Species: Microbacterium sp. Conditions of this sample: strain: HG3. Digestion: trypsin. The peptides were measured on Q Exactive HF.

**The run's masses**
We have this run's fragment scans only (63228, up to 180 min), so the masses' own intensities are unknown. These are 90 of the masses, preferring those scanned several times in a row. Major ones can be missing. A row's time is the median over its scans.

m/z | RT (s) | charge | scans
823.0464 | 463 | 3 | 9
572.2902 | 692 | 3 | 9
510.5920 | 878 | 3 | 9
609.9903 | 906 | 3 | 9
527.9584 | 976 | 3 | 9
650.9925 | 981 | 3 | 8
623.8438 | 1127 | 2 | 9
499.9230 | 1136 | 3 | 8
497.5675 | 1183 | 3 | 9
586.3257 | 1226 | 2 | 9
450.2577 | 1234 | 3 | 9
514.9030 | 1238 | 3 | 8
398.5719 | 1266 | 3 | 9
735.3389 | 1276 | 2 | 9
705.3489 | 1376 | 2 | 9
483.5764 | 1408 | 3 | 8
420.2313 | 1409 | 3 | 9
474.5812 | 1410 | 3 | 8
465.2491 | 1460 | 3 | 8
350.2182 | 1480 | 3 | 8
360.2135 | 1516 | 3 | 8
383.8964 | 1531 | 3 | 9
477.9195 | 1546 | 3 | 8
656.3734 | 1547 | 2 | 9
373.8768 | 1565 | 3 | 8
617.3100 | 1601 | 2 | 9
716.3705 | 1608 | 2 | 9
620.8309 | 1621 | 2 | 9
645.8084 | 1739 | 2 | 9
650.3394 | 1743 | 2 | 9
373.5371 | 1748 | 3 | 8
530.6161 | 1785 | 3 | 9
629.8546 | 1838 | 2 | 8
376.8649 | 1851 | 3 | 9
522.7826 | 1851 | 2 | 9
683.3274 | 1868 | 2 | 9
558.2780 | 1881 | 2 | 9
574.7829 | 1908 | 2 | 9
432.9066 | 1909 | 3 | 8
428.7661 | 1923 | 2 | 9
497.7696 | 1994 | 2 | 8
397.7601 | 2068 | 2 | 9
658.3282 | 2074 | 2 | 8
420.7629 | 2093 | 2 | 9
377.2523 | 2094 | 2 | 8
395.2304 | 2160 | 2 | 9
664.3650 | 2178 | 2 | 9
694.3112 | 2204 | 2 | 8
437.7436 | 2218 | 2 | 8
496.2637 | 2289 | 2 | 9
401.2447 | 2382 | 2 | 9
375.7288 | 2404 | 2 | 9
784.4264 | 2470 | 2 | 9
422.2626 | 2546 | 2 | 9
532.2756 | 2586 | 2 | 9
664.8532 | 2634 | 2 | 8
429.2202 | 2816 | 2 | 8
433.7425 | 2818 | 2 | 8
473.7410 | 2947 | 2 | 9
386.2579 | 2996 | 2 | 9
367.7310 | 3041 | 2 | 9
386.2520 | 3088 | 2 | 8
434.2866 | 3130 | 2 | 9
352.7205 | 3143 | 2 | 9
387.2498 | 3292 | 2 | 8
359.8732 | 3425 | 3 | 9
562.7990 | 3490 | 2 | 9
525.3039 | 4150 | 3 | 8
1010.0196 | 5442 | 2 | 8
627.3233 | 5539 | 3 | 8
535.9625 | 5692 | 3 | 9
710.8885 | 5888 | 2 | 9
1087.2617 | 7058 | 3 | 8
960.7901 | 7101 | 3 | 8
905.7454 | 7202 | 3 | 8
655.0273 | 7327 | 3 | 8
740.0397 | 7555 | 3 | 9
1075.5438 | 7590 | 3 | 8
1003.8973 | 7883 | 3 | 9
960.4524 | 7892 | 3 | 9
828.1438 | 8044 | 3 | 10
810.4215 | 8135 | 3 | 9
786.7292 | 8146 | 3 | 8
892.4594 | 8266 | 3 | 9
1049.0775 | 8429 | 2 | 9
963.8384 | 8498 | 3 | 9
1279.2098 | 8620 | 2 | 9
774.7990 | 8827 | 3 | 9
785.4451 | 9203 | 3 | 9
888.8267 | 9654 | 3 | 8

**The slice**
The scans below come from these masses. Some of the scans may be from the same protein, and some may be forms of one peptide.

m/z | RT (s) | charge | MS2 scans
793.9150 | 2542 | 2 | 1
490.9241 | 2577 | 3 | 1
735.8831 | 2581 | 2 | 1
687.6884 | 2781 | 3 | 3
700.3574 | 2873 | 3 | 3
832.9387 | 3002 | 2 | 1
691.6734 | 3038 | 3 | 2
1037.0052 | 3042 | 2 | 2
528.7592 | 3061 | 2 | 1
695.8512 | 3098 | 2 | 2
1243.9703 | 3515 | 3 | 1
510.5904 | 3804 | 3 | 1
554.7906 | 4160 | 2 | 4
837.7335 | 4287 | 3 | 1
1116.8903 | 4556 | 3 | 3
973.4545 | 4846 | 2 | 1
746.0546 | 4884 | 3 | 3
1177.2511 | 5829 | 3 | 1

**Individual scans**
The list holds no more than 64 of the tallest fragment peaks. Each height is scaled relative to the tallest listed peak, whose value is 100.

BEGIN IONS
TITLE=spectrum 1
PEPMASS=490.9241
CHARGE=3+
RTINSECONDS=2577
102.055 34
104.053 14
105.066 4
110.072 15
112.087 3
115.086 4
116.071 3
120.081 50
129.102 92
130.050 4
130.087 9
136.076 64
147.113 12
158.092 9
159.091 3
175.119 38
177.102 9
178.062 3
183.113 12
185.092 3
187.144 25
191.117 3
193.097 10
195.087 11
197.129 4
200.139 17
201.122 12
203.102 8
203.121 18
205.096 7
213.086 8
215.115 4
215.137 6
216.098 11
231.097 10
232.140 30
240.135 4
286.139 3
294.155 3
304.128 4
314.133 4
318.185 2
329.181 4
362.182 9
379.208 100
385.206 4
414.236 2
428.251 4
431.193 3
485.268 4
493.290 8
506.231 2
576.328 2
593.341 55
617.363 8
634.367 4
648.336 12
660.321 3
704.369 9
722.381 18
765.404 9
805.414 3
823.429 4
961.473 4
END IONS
Sequence: AKEVGYTETIFGR
How sure: firm
Could also be: none
From: DNA polymerase I (polA, A0A4Y4B5C0, Microbacterium maritypicum)
Peak assignments: 175.119 = y1 +R, 232.140 = y2 +G, 379.208 = y3 +F, 593.341 = y5 +TI, 722.381 = y6 +E, 823.429 = y7 +T, 200.139 = b2 +AK, 329.181 = b3 +E, 428.251 = b4 +V, 485.268 = b5 +G, 648.336 = b6 +Y, 158.092 = y1-NH3, 215.115 = y2-NH3, 362.182 = y3-NH3, 704.369 = y6-H2O, 805.414 = y7-H2O, 183.113 = b2-NH3, 177.102 = int(FG-CO), 187.144 = int(TI-CO), 197.129 = int(TI-H2O), 203.102 = int(TE-CO), 205.096 = int(FG), 213.086 = int(TE-H2O), 215.137 = int(TI), 231.097 = int(TE), 286.139 = int(EVG), 414.236 = int(KEVG), 102.055 = immonium E, 112.087 = immonium R-NH3, 120.081 = immonium F, 136.076 = immonium Y

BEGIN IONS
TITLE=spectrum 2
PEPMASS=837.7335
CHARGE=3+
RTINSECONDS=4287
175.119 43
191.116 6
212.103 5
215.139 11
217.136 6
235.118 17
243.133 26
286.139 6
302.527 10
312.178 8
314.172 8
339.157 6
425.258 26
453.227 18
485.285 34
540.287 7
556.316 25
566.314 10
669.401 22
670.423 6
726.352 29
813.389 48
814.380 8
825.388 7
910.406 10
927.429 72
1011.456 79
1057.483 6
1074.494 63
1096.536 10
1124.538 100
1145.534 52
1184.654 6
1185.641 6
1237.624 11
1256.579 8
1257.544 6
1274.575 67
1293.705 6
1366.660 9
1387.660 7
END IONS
Sequence: IMAHLSGDEGLIEAFNSGEDLHR
How sure: firm
Could also be: none
From: DNA polymerase I (polA, A0A4Y4B5C0, Microbacterium maritypicum)
Peak assignments: 175.119 = y1 +R, 312.178 = y2 +H, 425.258 = y3 +L, 540.287 = y4 +D, 726.352 = y6 +GE, 813.389 = y7 +S, 927.429 = y8 +N, 1074.494 = y9 +F, 1145.534 = y10 +A, 1274.575 = y11 +E, 1387.660 = y12 +I, 453.227 = b4, 566.314 = b5 +L, 825.388 = b8 +SGD, 1011.456 = b10 +EG, 1124.538 = b11 +L, 1237.624 = b12 +I, 1366.660 = b13 +E, 910.406 = y8-NH3, 1257.544 = y11-NH3, 217.136 = a2, 215.139 = int(IE-CO), 243.133 = int(IE), 314.172 = int(IEA)

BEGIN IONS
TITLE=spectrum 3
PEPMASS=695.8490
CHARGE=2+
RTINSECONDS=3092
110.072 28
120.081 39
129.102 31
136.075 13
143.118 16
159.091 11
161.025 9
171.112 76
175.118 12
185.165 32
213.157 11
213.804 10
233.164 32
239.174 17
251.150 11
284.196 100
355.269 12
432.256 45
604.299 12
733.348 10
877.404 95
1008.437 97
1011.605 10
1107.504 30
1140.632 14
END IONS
Sequence: VALVMGSEGDGLSR
How sure: good
Could also be: none
From: rRNA methyltransferase (MLI01_08640, A0A4Y4B570, Microbacterium maritypicum)
Peak assignments: 175.118 = y1 +R, 432.256 = y4 +GLS, 604.299 = y6 +GD, 733.348 = y7 +E, 877.404 = y9 +GS, 1008.437 = y10 +M, 1107.504 = y11 +V, 171.112 = b2 +VA, 284.196 = b3 +L, 143.118 = a2, 185.165 = int(LV-CO), 213.157 = int(LV)

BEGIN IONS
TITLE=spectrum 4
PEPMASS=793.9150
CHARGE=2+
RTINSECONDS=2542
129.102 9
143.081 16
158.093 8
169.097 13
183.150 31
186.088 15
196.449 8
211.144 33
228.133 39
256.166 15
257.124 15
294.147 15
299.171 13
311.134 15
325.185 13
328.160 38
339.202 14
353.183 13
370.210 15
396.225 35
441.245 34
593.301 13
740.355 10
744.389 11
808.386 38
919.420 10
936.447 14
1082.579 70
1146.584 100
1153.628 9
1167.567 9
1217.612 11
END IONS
Sequence: AALNAPIQGSAADIM(+15.99)K
How sure: firm
Could also be: none
From: DNA polymerase I (polA, A0A4Y4B5C0, Microbacterium maritypicum)
Peak assignments: 294.147 = y2 +M(+15.99)K, 593.301 = y5 +ADI, 808.386 = y8 +GSA, 936.447 = y9 +Q, 1146.584 = y11 +PI, 1217.612 = y12 +A, 143.081 = b2 +AA, 256.166 = b3 +L, 370.210 = b4 +N, 441.245 = b5 +A, 129.102 = y1-H2O, 744.389 = y8-CH4SO, 919.420 = y9-NH3, 1082.579 = y11-CH4SO, 1153.628 = y12-CH4SO, 353.183 = b4-NH3, 158.093 = int(NA-CO), 169.097 = int(AP), 183.150 = int(PI-CO), 186.088 = int(NA), 211.144 = int(PI), 228.133 = int(LN), 299.171 = int(ALN), 339.202 = int(PIQ), 396.225 = int(LNAP)

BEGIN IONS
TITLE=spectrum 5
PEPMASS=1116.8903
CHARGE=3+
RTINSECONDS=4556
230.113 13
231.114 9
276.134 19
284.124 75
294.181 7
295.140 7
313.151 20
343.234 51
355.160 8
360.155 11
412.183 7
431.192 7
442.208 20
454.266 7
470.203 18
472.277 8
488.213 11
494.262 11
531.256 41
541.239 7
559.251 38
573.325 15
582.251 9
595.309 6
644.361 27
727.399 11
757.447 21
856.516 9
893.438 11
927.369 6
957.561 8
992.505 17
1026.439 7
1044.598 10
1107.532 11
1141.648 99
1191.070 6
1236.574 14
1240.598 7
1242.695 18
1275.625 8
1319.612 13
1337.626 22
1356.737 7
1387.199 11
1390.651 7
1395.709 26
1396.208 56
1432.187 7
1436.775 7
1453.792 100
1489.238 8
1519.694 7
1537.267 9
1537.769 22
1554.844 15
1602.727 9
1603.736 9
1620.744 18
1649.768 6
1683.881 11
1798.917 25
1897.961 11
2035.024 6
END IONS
Sequence: AGFPDAPLTVDETHVDETPNTPSTVIATEPVK
How sure: firm
Could also be: none
From: Cytochrome bc1 complex cytochrome b subunit (F6W70_10200, A0AAD3X5L8, Microbacterium maritypicum)
Peak assignments: 343.234 = y3 +PVK, 472.277 = y4 +E, 573.325 = y5 +T, 644.361 = y6 +A, 757.447 = y7 +I, 856.516 = y8 +V, 957.561 = y9 +T, 1044.598 = y10 +S, 1141.648 = y11 +P, 1242.695 = y12 +T, 1356.737 = y13 +N, 1453.792 = y14 +P, 727.399 = y14(2+), 1554.844 = y15 +T, 1683.881 = y16 +E, 1798.917 = y17 +D, 1897.961 = y18 +V, 2035.024 = y19 +H, 1395.709 = y26(2+), 1537.267 = y29(2+) +PDA, 276.134 = b3 +AGF, 488.213 = b5 +PD, 559.251 = b6 +A, 454.266 = y4-H2O, 1436.775 = y14-NH3, 1387.199 = y26-NH3(2+), 470.203 = b5-H2O, 541.239 = b6-H2O, 531.256 = a6, 284.124 = int(PDA), 295.140 = int(TPN-H2O), 313.151 = int(TPN), 360.155 = int(FPD), 431.192 = int(FPDA), 494.262 = int(PDAPL), 595.309 = int(PDAPLT), 1396.208 = y26(2+) iso1, 1537.769 = y29(2+) iso1

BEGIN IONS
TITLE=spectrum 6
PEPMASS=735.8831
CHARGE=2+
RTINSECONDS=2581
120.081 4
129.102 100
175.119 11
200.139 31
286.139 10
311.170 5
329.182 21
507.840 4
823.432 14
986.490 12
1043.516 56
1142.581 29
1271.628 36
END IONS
Same neutral mass as scan 1, at another charge and at about the same time. Shared peaks include that scan's b2, b3, y1 and y7.
Sequence: AKEVGYTETIFGR
How sure: firm
Could also be: none
From: DNA polymerase I (polA, A0A4Y4B5C0, Microbacterium maritypicum)
Peak assignments: 175.119 = y1 +R, 823.432 = y7, 986.490 = y8 +Y, 1043.516 = y9 +G, 1142.581 = y10 +V, 1271.628 = y11 +E, 200.139 = b2 +AK, 329.182 = b3 +E, 311.170 = b3-H2O, 286.139 = int(EVG), 120.081 = immonium F

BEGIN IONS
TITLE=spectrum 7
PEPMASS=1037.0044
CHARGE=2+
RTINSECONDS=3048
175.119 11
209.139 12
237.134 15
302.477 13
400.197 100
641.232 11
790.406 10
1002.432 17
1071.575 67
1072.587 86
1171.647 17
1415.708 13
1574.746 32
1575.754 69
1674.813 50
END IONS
Sequence: VYHVC(+57.02)DEVPAIQTGSEIR
How sure: good
Could also be: none
Peak assignments: 175.119 = y1 +R, 790.406 = y7, 1071.575 = y10 +PAI, 1574.746 = y14, 400.197 = b3 +VYH, 1002.432 = b8, 209.139 = int(HV-CO), 237.134 = int(HV), 1072.587 = y10 iso1

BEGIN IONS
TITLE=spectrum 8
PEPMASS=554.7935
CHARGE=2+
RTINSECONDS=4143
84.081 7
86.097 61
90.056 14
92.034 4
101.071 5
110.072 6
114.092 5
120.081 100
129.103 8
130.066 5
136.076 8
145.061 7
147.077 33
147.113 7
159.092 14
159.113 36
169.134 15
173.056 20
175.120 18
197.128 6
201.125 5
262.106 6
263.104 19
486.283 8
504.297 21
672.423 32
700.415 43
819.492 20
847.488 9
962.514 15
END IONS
Sequence: RFLSPVFDGA
How sure: firm
Could also be: none
From: NIPSNAP family protein (PWF71_14530, A0AAJ5VA74, Microbacterium maritypicum)
Peak assignments: 90.056 = y1 +A, 147.077 = y2 +G, 262.106 = y3 +D, 504.297 = b4, 700.415 = b6 +PV, 847.488 = b7 +F, 962.514 = b8 +D, 486.283 = b4-H2O, 672.423 = a6, 819.492 = a7, 145.061 = int(DG-CO), 169.134 = int(PV-CO), 173.056 = int(DG), 197.128 = int(PV), 201.125 = int(LS), 263.104 = int(FD), 86.097 = immonium L/I, 120.081 = immonium F

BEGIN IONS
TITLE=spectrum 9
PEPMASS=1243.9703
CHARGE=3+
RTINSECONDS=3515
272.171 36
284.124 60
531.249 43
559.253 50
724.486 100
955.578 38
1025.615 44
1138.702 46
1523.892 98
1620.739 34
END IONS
Relative to scan 5, this peptide measures about 381.24 Da heavier. Shared peaks include that scan's b6. Shifted by that mass: that scan's y3 to 724.486 (y6 here), y6 to 1025.615 (y9 here), y7 to 1138.702 (y10 here).
Sequence: AGFPDAPLTVDETHVDETPNTPSTVIATEPVKKPR
How sure: tentative
Could also be: none
From: Cytochrome bc1 complex cytochrome b subunit (F6W70_10200, A0AAD3X5L8, Microbacterium maritypicum), if the peptide is right
Peak assignments: 272.171 = y2 +PR, 724.486 = y6, 1025.615 = y9 +ATE, 1138.702 = y10 +I, 559.253 = b6, 284.124 = int(PDA)

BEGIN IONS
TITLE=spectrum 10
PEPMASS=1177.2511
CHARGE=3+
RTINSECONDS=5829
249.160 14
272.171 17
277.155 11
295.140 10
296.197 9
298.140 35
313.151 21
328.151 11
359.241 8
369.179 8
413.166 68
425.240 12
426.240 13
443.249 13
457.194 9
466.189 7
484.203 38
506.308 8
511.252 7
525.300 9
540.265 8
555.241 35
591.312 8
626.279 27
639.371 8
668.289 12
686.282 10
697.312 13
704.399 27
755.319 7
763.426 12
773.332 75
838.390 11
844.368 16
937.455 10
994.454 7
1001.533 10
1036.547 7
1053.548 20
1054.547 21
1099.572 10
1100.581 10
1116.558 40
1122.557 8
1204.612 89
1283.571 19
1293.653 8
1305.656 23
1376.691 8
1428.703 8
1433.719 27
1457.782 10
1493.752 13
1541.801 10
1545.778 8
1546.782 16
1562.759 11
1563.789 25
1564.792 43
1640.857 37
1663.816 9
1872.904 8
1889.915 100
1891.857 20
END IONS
Sequence: YLGEKLPEADPSQLVPETEGATPSQEAWFALR
How sure: firm
Could also be: none
From: DNA polymerase I (polA, A0A4Y4B5C0, Microbacterium maritypicum)
Peak assignments: 359.241 = y3 +ALR, 506.308 = y4 +F, 763.426 = y6 +AW, 1204.612 = y10, 1305.656 = y11 +T, 1376.691 = y12 +A, 1433.719 = y13 +G, 1562.759 = y14 +E, 1663.816 = y15 +T, 1889.915 = y17 +PE, 277.155 = b2 +YL, 591.312 = b5 +GEK, 704.399 = b6 +L, 1001.533 = b9 +PEA, 1116.558 = b10 +D, 1428.703 = b13 +PSQ, 1640.857 = b15 +LV, 249.160 = a2, 295.140 = int(PSQ-H2O), 298.140 = int(PEA), 313.151 = int(PSQ), 328.151 = int(PET), 413.166 = int(PEAD), 457.194 = int(PETE), 525.300 = int(PSQLV)

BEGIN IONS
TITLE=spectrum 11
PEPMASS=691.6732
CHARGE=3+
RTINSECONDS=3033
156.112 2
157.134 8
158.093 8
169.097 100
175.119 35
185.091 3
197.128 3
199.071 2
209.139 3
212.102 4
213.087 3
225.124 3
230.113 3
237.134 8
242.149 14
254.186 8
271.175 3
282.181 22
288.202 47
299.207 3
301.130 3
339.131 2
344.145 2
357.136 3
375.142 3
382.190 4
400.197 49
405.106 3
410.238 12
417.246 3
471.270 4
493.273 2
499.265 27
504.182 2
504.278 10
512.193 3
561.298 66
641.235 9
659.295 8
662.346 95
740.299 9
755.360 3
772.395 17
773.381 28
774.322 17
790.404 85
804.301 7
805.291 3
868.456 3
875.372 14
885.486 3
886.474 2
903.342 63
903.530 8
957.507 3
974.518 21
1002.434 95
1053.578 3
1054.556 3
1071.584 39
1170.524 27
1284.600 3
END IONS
The same neutral mass as scan 7, at another charge and at about the same time. The peaks in common include scan 7's b3, b8, y1, y7 and y10.
Sequence: VYHVC(+57.02)DEVPAIQTGSEIR
How sure: firm
Could also be: none
Peak assignments: 175.119 = y1 +R, 288.202 = y2 +I, 417.246 = y3 +E, 504.278 = y4 +S, 561.298 = y5 +G, 662.346 = y6 +T, 790.404 = y7 +Q, 974.518 = y9 +AI, 1071.584 = y10 +P, 400.197 = b3 +VYH, 499.265 = b4 +V, 659.295 = b5 +C(+57.02), 774.322 = b6 +D, 1002.434 = b8 +EV, 1170.524 = b10 +PA, 158.093 = y1-NH3, 271.175 = y2-NH3, 772.395 = y7-H2O, 773.381 = y7-NH3, 885.486 = y8-H2O, 957.507 = y9-NH3, 1054.556 = y10-NH3, 382.190 = b3-H2O, 471.270 = a4, 169.097 = int(PA), 197.128 = int(VP), 209.139 = int(HV-CO), 212.102 = int(QT-H2O), 230.113 = int(QT), 237.134 = int(HV), 242.149 = int(IQ), 282.181 = int(PAI), 301.130 = int(YH), 344.145 = int(DEV), 405.106 = int(C(+57.02)DE), 410.238 = int(PAIQ), 512.193 = int(HVC(+57.02)D)

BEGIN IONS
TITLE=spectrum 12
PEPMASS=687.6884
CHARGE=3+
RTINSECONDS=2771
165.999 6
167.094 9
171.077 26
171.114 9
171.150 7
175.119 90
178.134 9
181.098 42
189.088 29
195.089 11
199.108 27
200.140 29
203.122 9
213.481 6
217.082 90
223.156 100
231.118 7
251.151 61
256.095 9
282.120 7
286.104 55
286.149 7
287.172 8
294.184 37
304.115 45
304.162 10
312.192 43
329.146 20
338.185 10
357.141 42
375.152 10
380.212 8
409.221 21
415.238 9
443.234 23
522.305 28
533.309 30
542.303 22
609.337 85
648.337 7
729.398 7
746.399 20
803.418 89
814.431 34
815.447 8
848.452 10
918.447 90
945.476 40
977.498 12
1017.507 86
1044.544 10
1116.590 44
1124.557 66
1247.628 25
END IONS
Sequence: TDSAKPTLMVVDGHSLAYR
How sure: firm
Could also be: none
From: DNA polymerase I (polA, A0A4Y4B5C0, Microbacterium maritypicum)
Peak assignments: 175.119 = y1 +R, 338.185 = y2 +Y, 409.221 = y3 +A, 522.305 = y4 +L, 609.337 = y5 +S, 746.399 = y6 +H, 803.418 = y7 +G, 918.447 = y8 +D, 1017.507 = y9 +V, 1116.590 = y10 +V, 1247.628 = y11 +M, 217.082 = b2 +TD, 304.115 = b3 +S, 375.152 = b4 +A, 814.431 = b8, 945.476 = b9 +M, 1044.544 = b10 +V, 286.104 = b3-H2O, 357.141 = b4-H2O, 189.088 = a2, 167.094 = int(GH-CO), 171.114 = int(PT-CO), 181.098 = int(PT-H2O), 195.089 = int(GH), 199.108 = int(PT), 200.140 = int(AK), 203.122 = int(MV-CO), 231.118 = int(MV), 282.120 = int(GHS), 287.172 = int(SAK), 294.184 = int(PTL-H2O), 312.192 = int(PTL), 443.234 = int(PTLM), 542.303 = int(PTLMV)

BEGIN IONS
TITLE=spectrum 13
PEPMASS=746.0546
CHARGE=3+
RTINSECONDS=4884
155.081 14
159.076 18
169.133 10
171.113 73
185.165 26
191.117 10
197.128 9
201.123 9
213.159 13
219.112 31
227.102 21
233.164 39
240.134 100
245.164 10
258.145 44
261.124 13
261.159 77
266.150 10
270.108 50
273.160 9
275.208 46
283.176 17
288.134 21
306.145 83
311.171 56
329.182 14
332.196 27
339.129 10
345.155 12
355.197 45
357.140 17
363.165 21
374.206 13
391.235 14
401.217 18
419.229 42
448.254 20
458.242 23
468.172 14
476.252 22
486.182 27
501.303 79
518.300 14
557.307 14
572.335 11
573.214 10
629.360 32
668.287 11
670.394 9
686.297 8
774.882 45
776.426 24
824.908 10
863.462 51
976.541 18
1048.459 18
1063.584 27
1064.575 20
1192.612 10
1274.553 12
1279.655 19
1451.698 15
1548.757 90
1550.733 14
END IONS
Sequence: GISAFLVPGDSESLSFGAPEKK
How sure: firm
Could also be: none
Peak assignments: 275.208 = y2 +KK, 501.303 = y4 +PE, 572.335 = y5 +A, 629.360 = y6 +G, 776.426 = y7 +F, 863.462 = y8 +S, 976.541 = y9 +L, 1063.584 = y10 +S, 1192.612 = y11 +E, 1279.655 = y12 +S, 1451.698 = y14 +GD, 1548.757 = y15 +P, 774.882 = y15(2+), 171.113 = b2 +GI, 258.145 = b3 +S, 329.182 = b4 +A, 476.252 = b5 +F, 240.134 = b3-H2O, 311.171 = b4-H2O, 458.242 = b5-H2O, 670.394 = b7-H2O, 448.254 = a5, 155.081 = int(PG), 159.076 = int(SA), 169.133 = int(VP-CO), 185.165 = int(LV-CO), 191.117 = int(AF-CO), 197.128 = int(VP), 201.123 = int(IS), 213.159 = int(LV), 219.112 = int(AF), 227.102 = int(PE), 233.164 = int(FL-CO), 261.159 = int(FL), 270.108 = int(PGD), 288.134 = int(SAF-H2O), 306.145 = int(SAF), 332.196 = int(AFL), 355.197 = int(PEK), 357.140 = int(PGDS), 363.165 = int(SFGA), 419.229 = int(ISAF), 486.182 = int(PGDSE), 573.214 = int(PGDSES)

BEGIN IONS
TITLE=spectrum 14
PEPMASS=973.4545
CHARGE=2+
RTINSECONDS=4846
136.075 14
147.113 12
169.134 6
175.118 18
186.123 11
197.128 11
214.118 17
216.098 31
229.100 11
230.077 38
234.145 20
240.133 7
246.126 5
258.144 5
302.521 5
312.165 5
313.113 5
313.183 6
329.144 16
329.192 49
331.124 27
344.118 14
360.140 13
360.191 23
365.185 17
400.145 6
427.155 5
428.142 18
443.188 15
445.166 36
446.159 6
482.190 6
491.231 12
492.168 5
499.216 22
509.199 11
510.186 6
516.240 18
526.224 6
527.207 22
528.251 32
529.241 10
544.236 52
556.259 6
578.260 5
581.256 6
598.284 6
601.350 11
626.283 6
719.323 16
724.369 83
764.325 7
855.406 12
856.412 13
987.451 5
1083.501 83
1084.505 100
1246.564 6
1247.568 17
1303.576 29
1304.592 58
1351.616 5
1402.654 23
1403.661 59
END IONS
Sequence: TNDNVVGYPMMPVYMSK
How sure: good
Could also be: none
From: Cytochrome bc1 complex cytochrome b subunit (F6W70_10200, A0AAD3X5L8, Microbacterium maritypicum)
Peak assignments: 147.113 = y1 +K, 234.145 = y2 +S, 365.185 = y3 +M, 528.251 = y4 +Y, 724.369 = y6 +PV, 855.406 = y7 +M, 1083.501 = y9 +PM, 1246.564 = y10 +Y, 1303.576 = y11 +G, 1402.654 = y12 +V, 216.098 = b2 +TN, 331.124 = b3 +D, 445.166 = b4 +N, 544.236 = b5 +V, 313.113 = b3-H2O, 427.155 = b4-H2O, 428.142 = b4-NH3, 526.224 = b5-H2O, 527.207 = b5-NH3, 626.283 = b6-NH3, 516.240 = a5, 169.134 = int(PV-CO), 186.123 = int(NV-CO), 197.128 = int(PV), 214.118 = int(NV), 229.100 = int(PM), 230.077 = int(ND), 329.144 = int(DNV), 344.118 = int(NDN), 360.140 = int(PMM), 360.191 = int(PVY), 443.188 = int(NDNV), 491.231 = int(MPVY), 556.259 = int(PMMPV), 578.260 = int(PVYMS), 719.323 = int(PMMPVY), 136.075 = immonium Y, 856.412 = y7 iso1, 1084.505 = y9 iso1

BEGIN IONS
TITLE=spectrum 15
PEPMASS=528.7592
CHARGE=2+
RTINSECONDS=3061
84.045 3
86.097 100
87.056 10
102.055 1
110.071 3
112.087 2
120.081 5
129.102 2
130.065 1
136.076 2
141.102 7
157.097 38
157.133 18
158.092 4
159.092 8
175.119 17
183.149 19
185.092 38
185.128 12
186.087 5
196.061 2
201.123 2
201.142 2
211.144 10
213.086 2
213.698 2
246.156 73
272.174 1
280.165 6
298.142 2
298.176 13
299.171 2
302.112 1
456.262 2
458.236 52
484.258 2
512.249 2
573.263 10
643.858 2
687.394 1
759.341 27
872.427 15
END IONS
Sequence: SPLWDPDAR
How sure: firm
Could also be: none
Peak assignments: 175.119 = y1 +R, 246.156 = y2 +A, 458.236 = y4 +PD, 573.263 = y5 +D, 759.341 = y6 +W, 872.427 = y7 +L, 185.092 = b2 +SP, 298.176 = b3 +L, 484.258 = b4 +W, 158.092 = y1-NH3, 280.165 = b3-H2O, 157.097 = a2, 456.262 = a4, 183.149 = int(PL-CO), 211.144 = int(PL), 213.086 = int(DP), 302.112 = int(WD), 512.249 = int(PLWD), 86.097 = immonium L/I, 112.087 = immonium R-NH3, 159.092 = immonium W

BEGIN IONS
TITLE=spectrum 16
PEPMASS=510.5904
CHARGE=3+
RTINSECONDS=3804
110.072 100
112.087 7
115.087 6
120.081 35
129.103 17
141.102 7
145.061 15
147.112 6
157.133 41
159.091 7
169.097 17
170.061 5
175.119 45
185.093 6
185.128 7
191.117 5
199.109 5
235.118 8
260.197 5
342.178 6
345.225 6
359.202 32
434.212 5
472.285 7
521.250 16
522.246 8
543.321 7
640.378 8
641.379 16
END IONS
Sequence: unknown

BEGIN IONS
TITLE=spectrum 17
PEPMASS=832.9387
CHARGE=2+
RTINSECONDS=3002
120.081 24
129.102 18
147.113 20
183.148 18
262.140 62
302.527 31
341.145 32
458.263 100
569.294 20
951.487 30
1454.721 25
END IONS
Sequence: LPGGEFIEVHQPVDK
How sure: good
Could also be: none
From: Cytochrome bc1 complex cytochrome b subunit (F6W70_10200, A0AAD3X5L8, Microbacterium maritypicum)
Peak assignments: 147.113 = y1 +K, 262.140 = y2 +D, 458.263 = y4 +PV, 951.487 = y8, 1454.721 = y13, 129.102 = y1-H2O, 569.294 = y5-NH3, 183.148 = a2, 341.145 = int(PGGE), 120.081 = immonium F

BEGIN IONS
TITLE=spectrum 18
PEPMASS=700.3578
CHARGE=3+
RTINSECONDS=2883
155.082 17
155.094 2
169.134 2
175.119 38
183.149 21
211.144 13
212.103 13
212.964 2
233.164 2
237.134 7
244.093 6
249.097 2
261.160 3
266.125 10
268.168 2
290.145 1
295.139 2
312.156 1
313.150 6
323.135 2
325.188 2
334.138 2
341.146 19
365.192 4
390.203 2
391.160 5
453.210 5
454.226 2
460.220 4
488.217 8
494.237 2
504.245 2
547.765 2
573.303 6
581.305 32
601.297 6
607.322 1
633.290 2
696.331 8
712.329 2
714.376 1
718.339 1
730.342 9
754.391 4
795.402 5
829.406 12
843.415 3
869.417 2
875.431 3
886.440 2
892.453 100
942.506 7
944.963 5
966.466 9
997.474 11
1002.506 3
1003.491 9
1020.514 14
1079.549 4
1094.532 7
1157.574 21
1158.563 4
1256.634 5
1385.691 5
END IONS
Against scan 17, this peptide measures about 434.19 Da heavier. Shifted by that mass: scan 17's y1 to 581.305 (y4 here), y2 to 696.331 (y5 here), y4 to 892.453 (y7 here), y8 to 1385.691 (y11 here).
Sequence: LPGGEFIEVHQPVDKYDR
How sure: firm
Could also be: none
From: Cytochrome bc1 complex cytochrome b subunit (F6W70_10200, A0AAD3X5L8, Microbacterium maritypicum)
Peak assignments: 175.119 = y1 +R, 290.145 = y2 +D, 453.210 = y3 +Y, 581.305 = y4 +K, 696.331 = y5 +D, 795.402 = y6 +V, 892.453 = y7 +P, 1020.514 = y8 +Q, 1157.574 = y9 +H, 1256.634 = y10 +V, 1385.691 = y11 +E, 944.963 = y16(2+), 211.144 = b2 +LP, 268.168 = b3 +G, 325.188 = b4 +G, 454.226 = b5 +E, 601.297 = b6 +F, 714.376 = b7 +I, 843.415 = b8 +E, 942.506 = b9 +V, 1079.549 = b10 +H, 875.431 = y7-NH3, 1002.506 = y8-H2O, 1003.491 = y8-NH3, 183.149 = a2, 573.303 = a6, 155.082 = int(PG), 212.103 = int(PGG), 233.164 = int(FI-CO), 237.134 = int(VH), 244.093 = int(GGE), 261.160 = int(FI), 266.125 = int(HQ), 312.156 = int(PVD), 334.138 = int(GEF), 341.146 = int(PGGE), 365.192 = int(VHQ), 390.203 = int(EFI), 391.160 = int(GGEF), 488.217 = int(PGGEF), 494.237 = int(EVHQ), 718.339 = int(PVDKYD)

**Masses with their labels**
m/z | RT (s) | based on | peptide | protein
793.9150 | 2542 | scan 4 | AALNAPIQGSAADIM(+15.99)K | polA
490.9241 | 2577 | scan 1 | AKEVGYTETIFGR | polA
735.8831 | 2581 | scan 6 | AKEVGYTETIFGR | polA
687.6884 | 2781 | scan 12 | TDSAKPTLMVVDGHSLAYR | polA
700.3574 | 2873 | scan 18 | LPGGEFIEVHQPVDKYDR | Cytochrome bc1 complex cytochrome b subunit (A0AAD3X5L8)
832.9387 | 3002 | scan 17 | LPGGEFIEVHQPVDK | Cytochrome bc1 complex cytochrome b subunit (A0AAD3X5L8)
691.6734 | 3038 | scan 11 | VYHVC(+57.02)DEVPAIQTGSEIR | -
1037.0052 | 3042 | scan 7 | VYHVC(+57.02)DEVPAIQTGSEIR | -
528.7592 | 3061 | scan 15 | SPLWDPDAR | -
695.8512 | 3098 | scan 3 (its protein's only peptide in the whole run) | VALVMGSEGDGLSR | rRNA methyltransferase (A0A4Y4B570) (rests on one peptide)
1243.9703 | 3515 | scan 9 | AGFPDAPLTVDETHVDETPNTPSTVIATEPVKKPR (uncertain) | Cytochrome bc1 complex cytochrome b subunit (A0AAD3X5L8), if the peptide is right
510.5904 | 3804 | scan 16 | unassigned | -
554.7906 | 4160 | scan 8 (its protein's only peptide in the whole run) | RFLSPVFDGA | NIPSNAP family protein (A0AAJ5VA74) (rests on one peptide)
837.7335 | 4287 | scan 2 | IMAHLSGDEGLIEAFNSGEDLHR | polA
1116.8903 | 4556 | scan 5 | AGFPDAPLTVDETHVDETPNTPSTVIATEPVK | Cytochrome bc1 complex cytochrome b subunit (A0AAD3X5L8)
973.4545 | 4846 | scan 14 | TNDNVVGYPMMPVYMSK | Cytochrome bc1 complex cytochrome b subunit (A0AAD3X5L8)
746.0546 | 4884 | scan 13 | GISAFLVPGDSESLSFGAPEKK | -
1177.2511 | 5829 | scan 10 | YLGEKLPEADPSQLVPETEGATPSQEAWFALR | polA

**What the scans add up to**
- Scans 1, 2, 4, 6, 10 and 12: 5 peptides of DNA polymerase I (polA, A0A4Y4B5C0, Microbacterium maritypicum). These scans cover residues 2-20, 426-457, 661-683, 757-769 and 790-805 of its 877 residues.
- Scans 5, 14, 17 and 18: 4 peptides of Cytochrome bc1 complex cytochrome b subunit (F6W70_10200, A0AAD3X5L8, Microbacterium maritypicum). These scans cover residues 256-272, 467-484 and 562-593 of its 603 residues. Scan 9 may belong here too.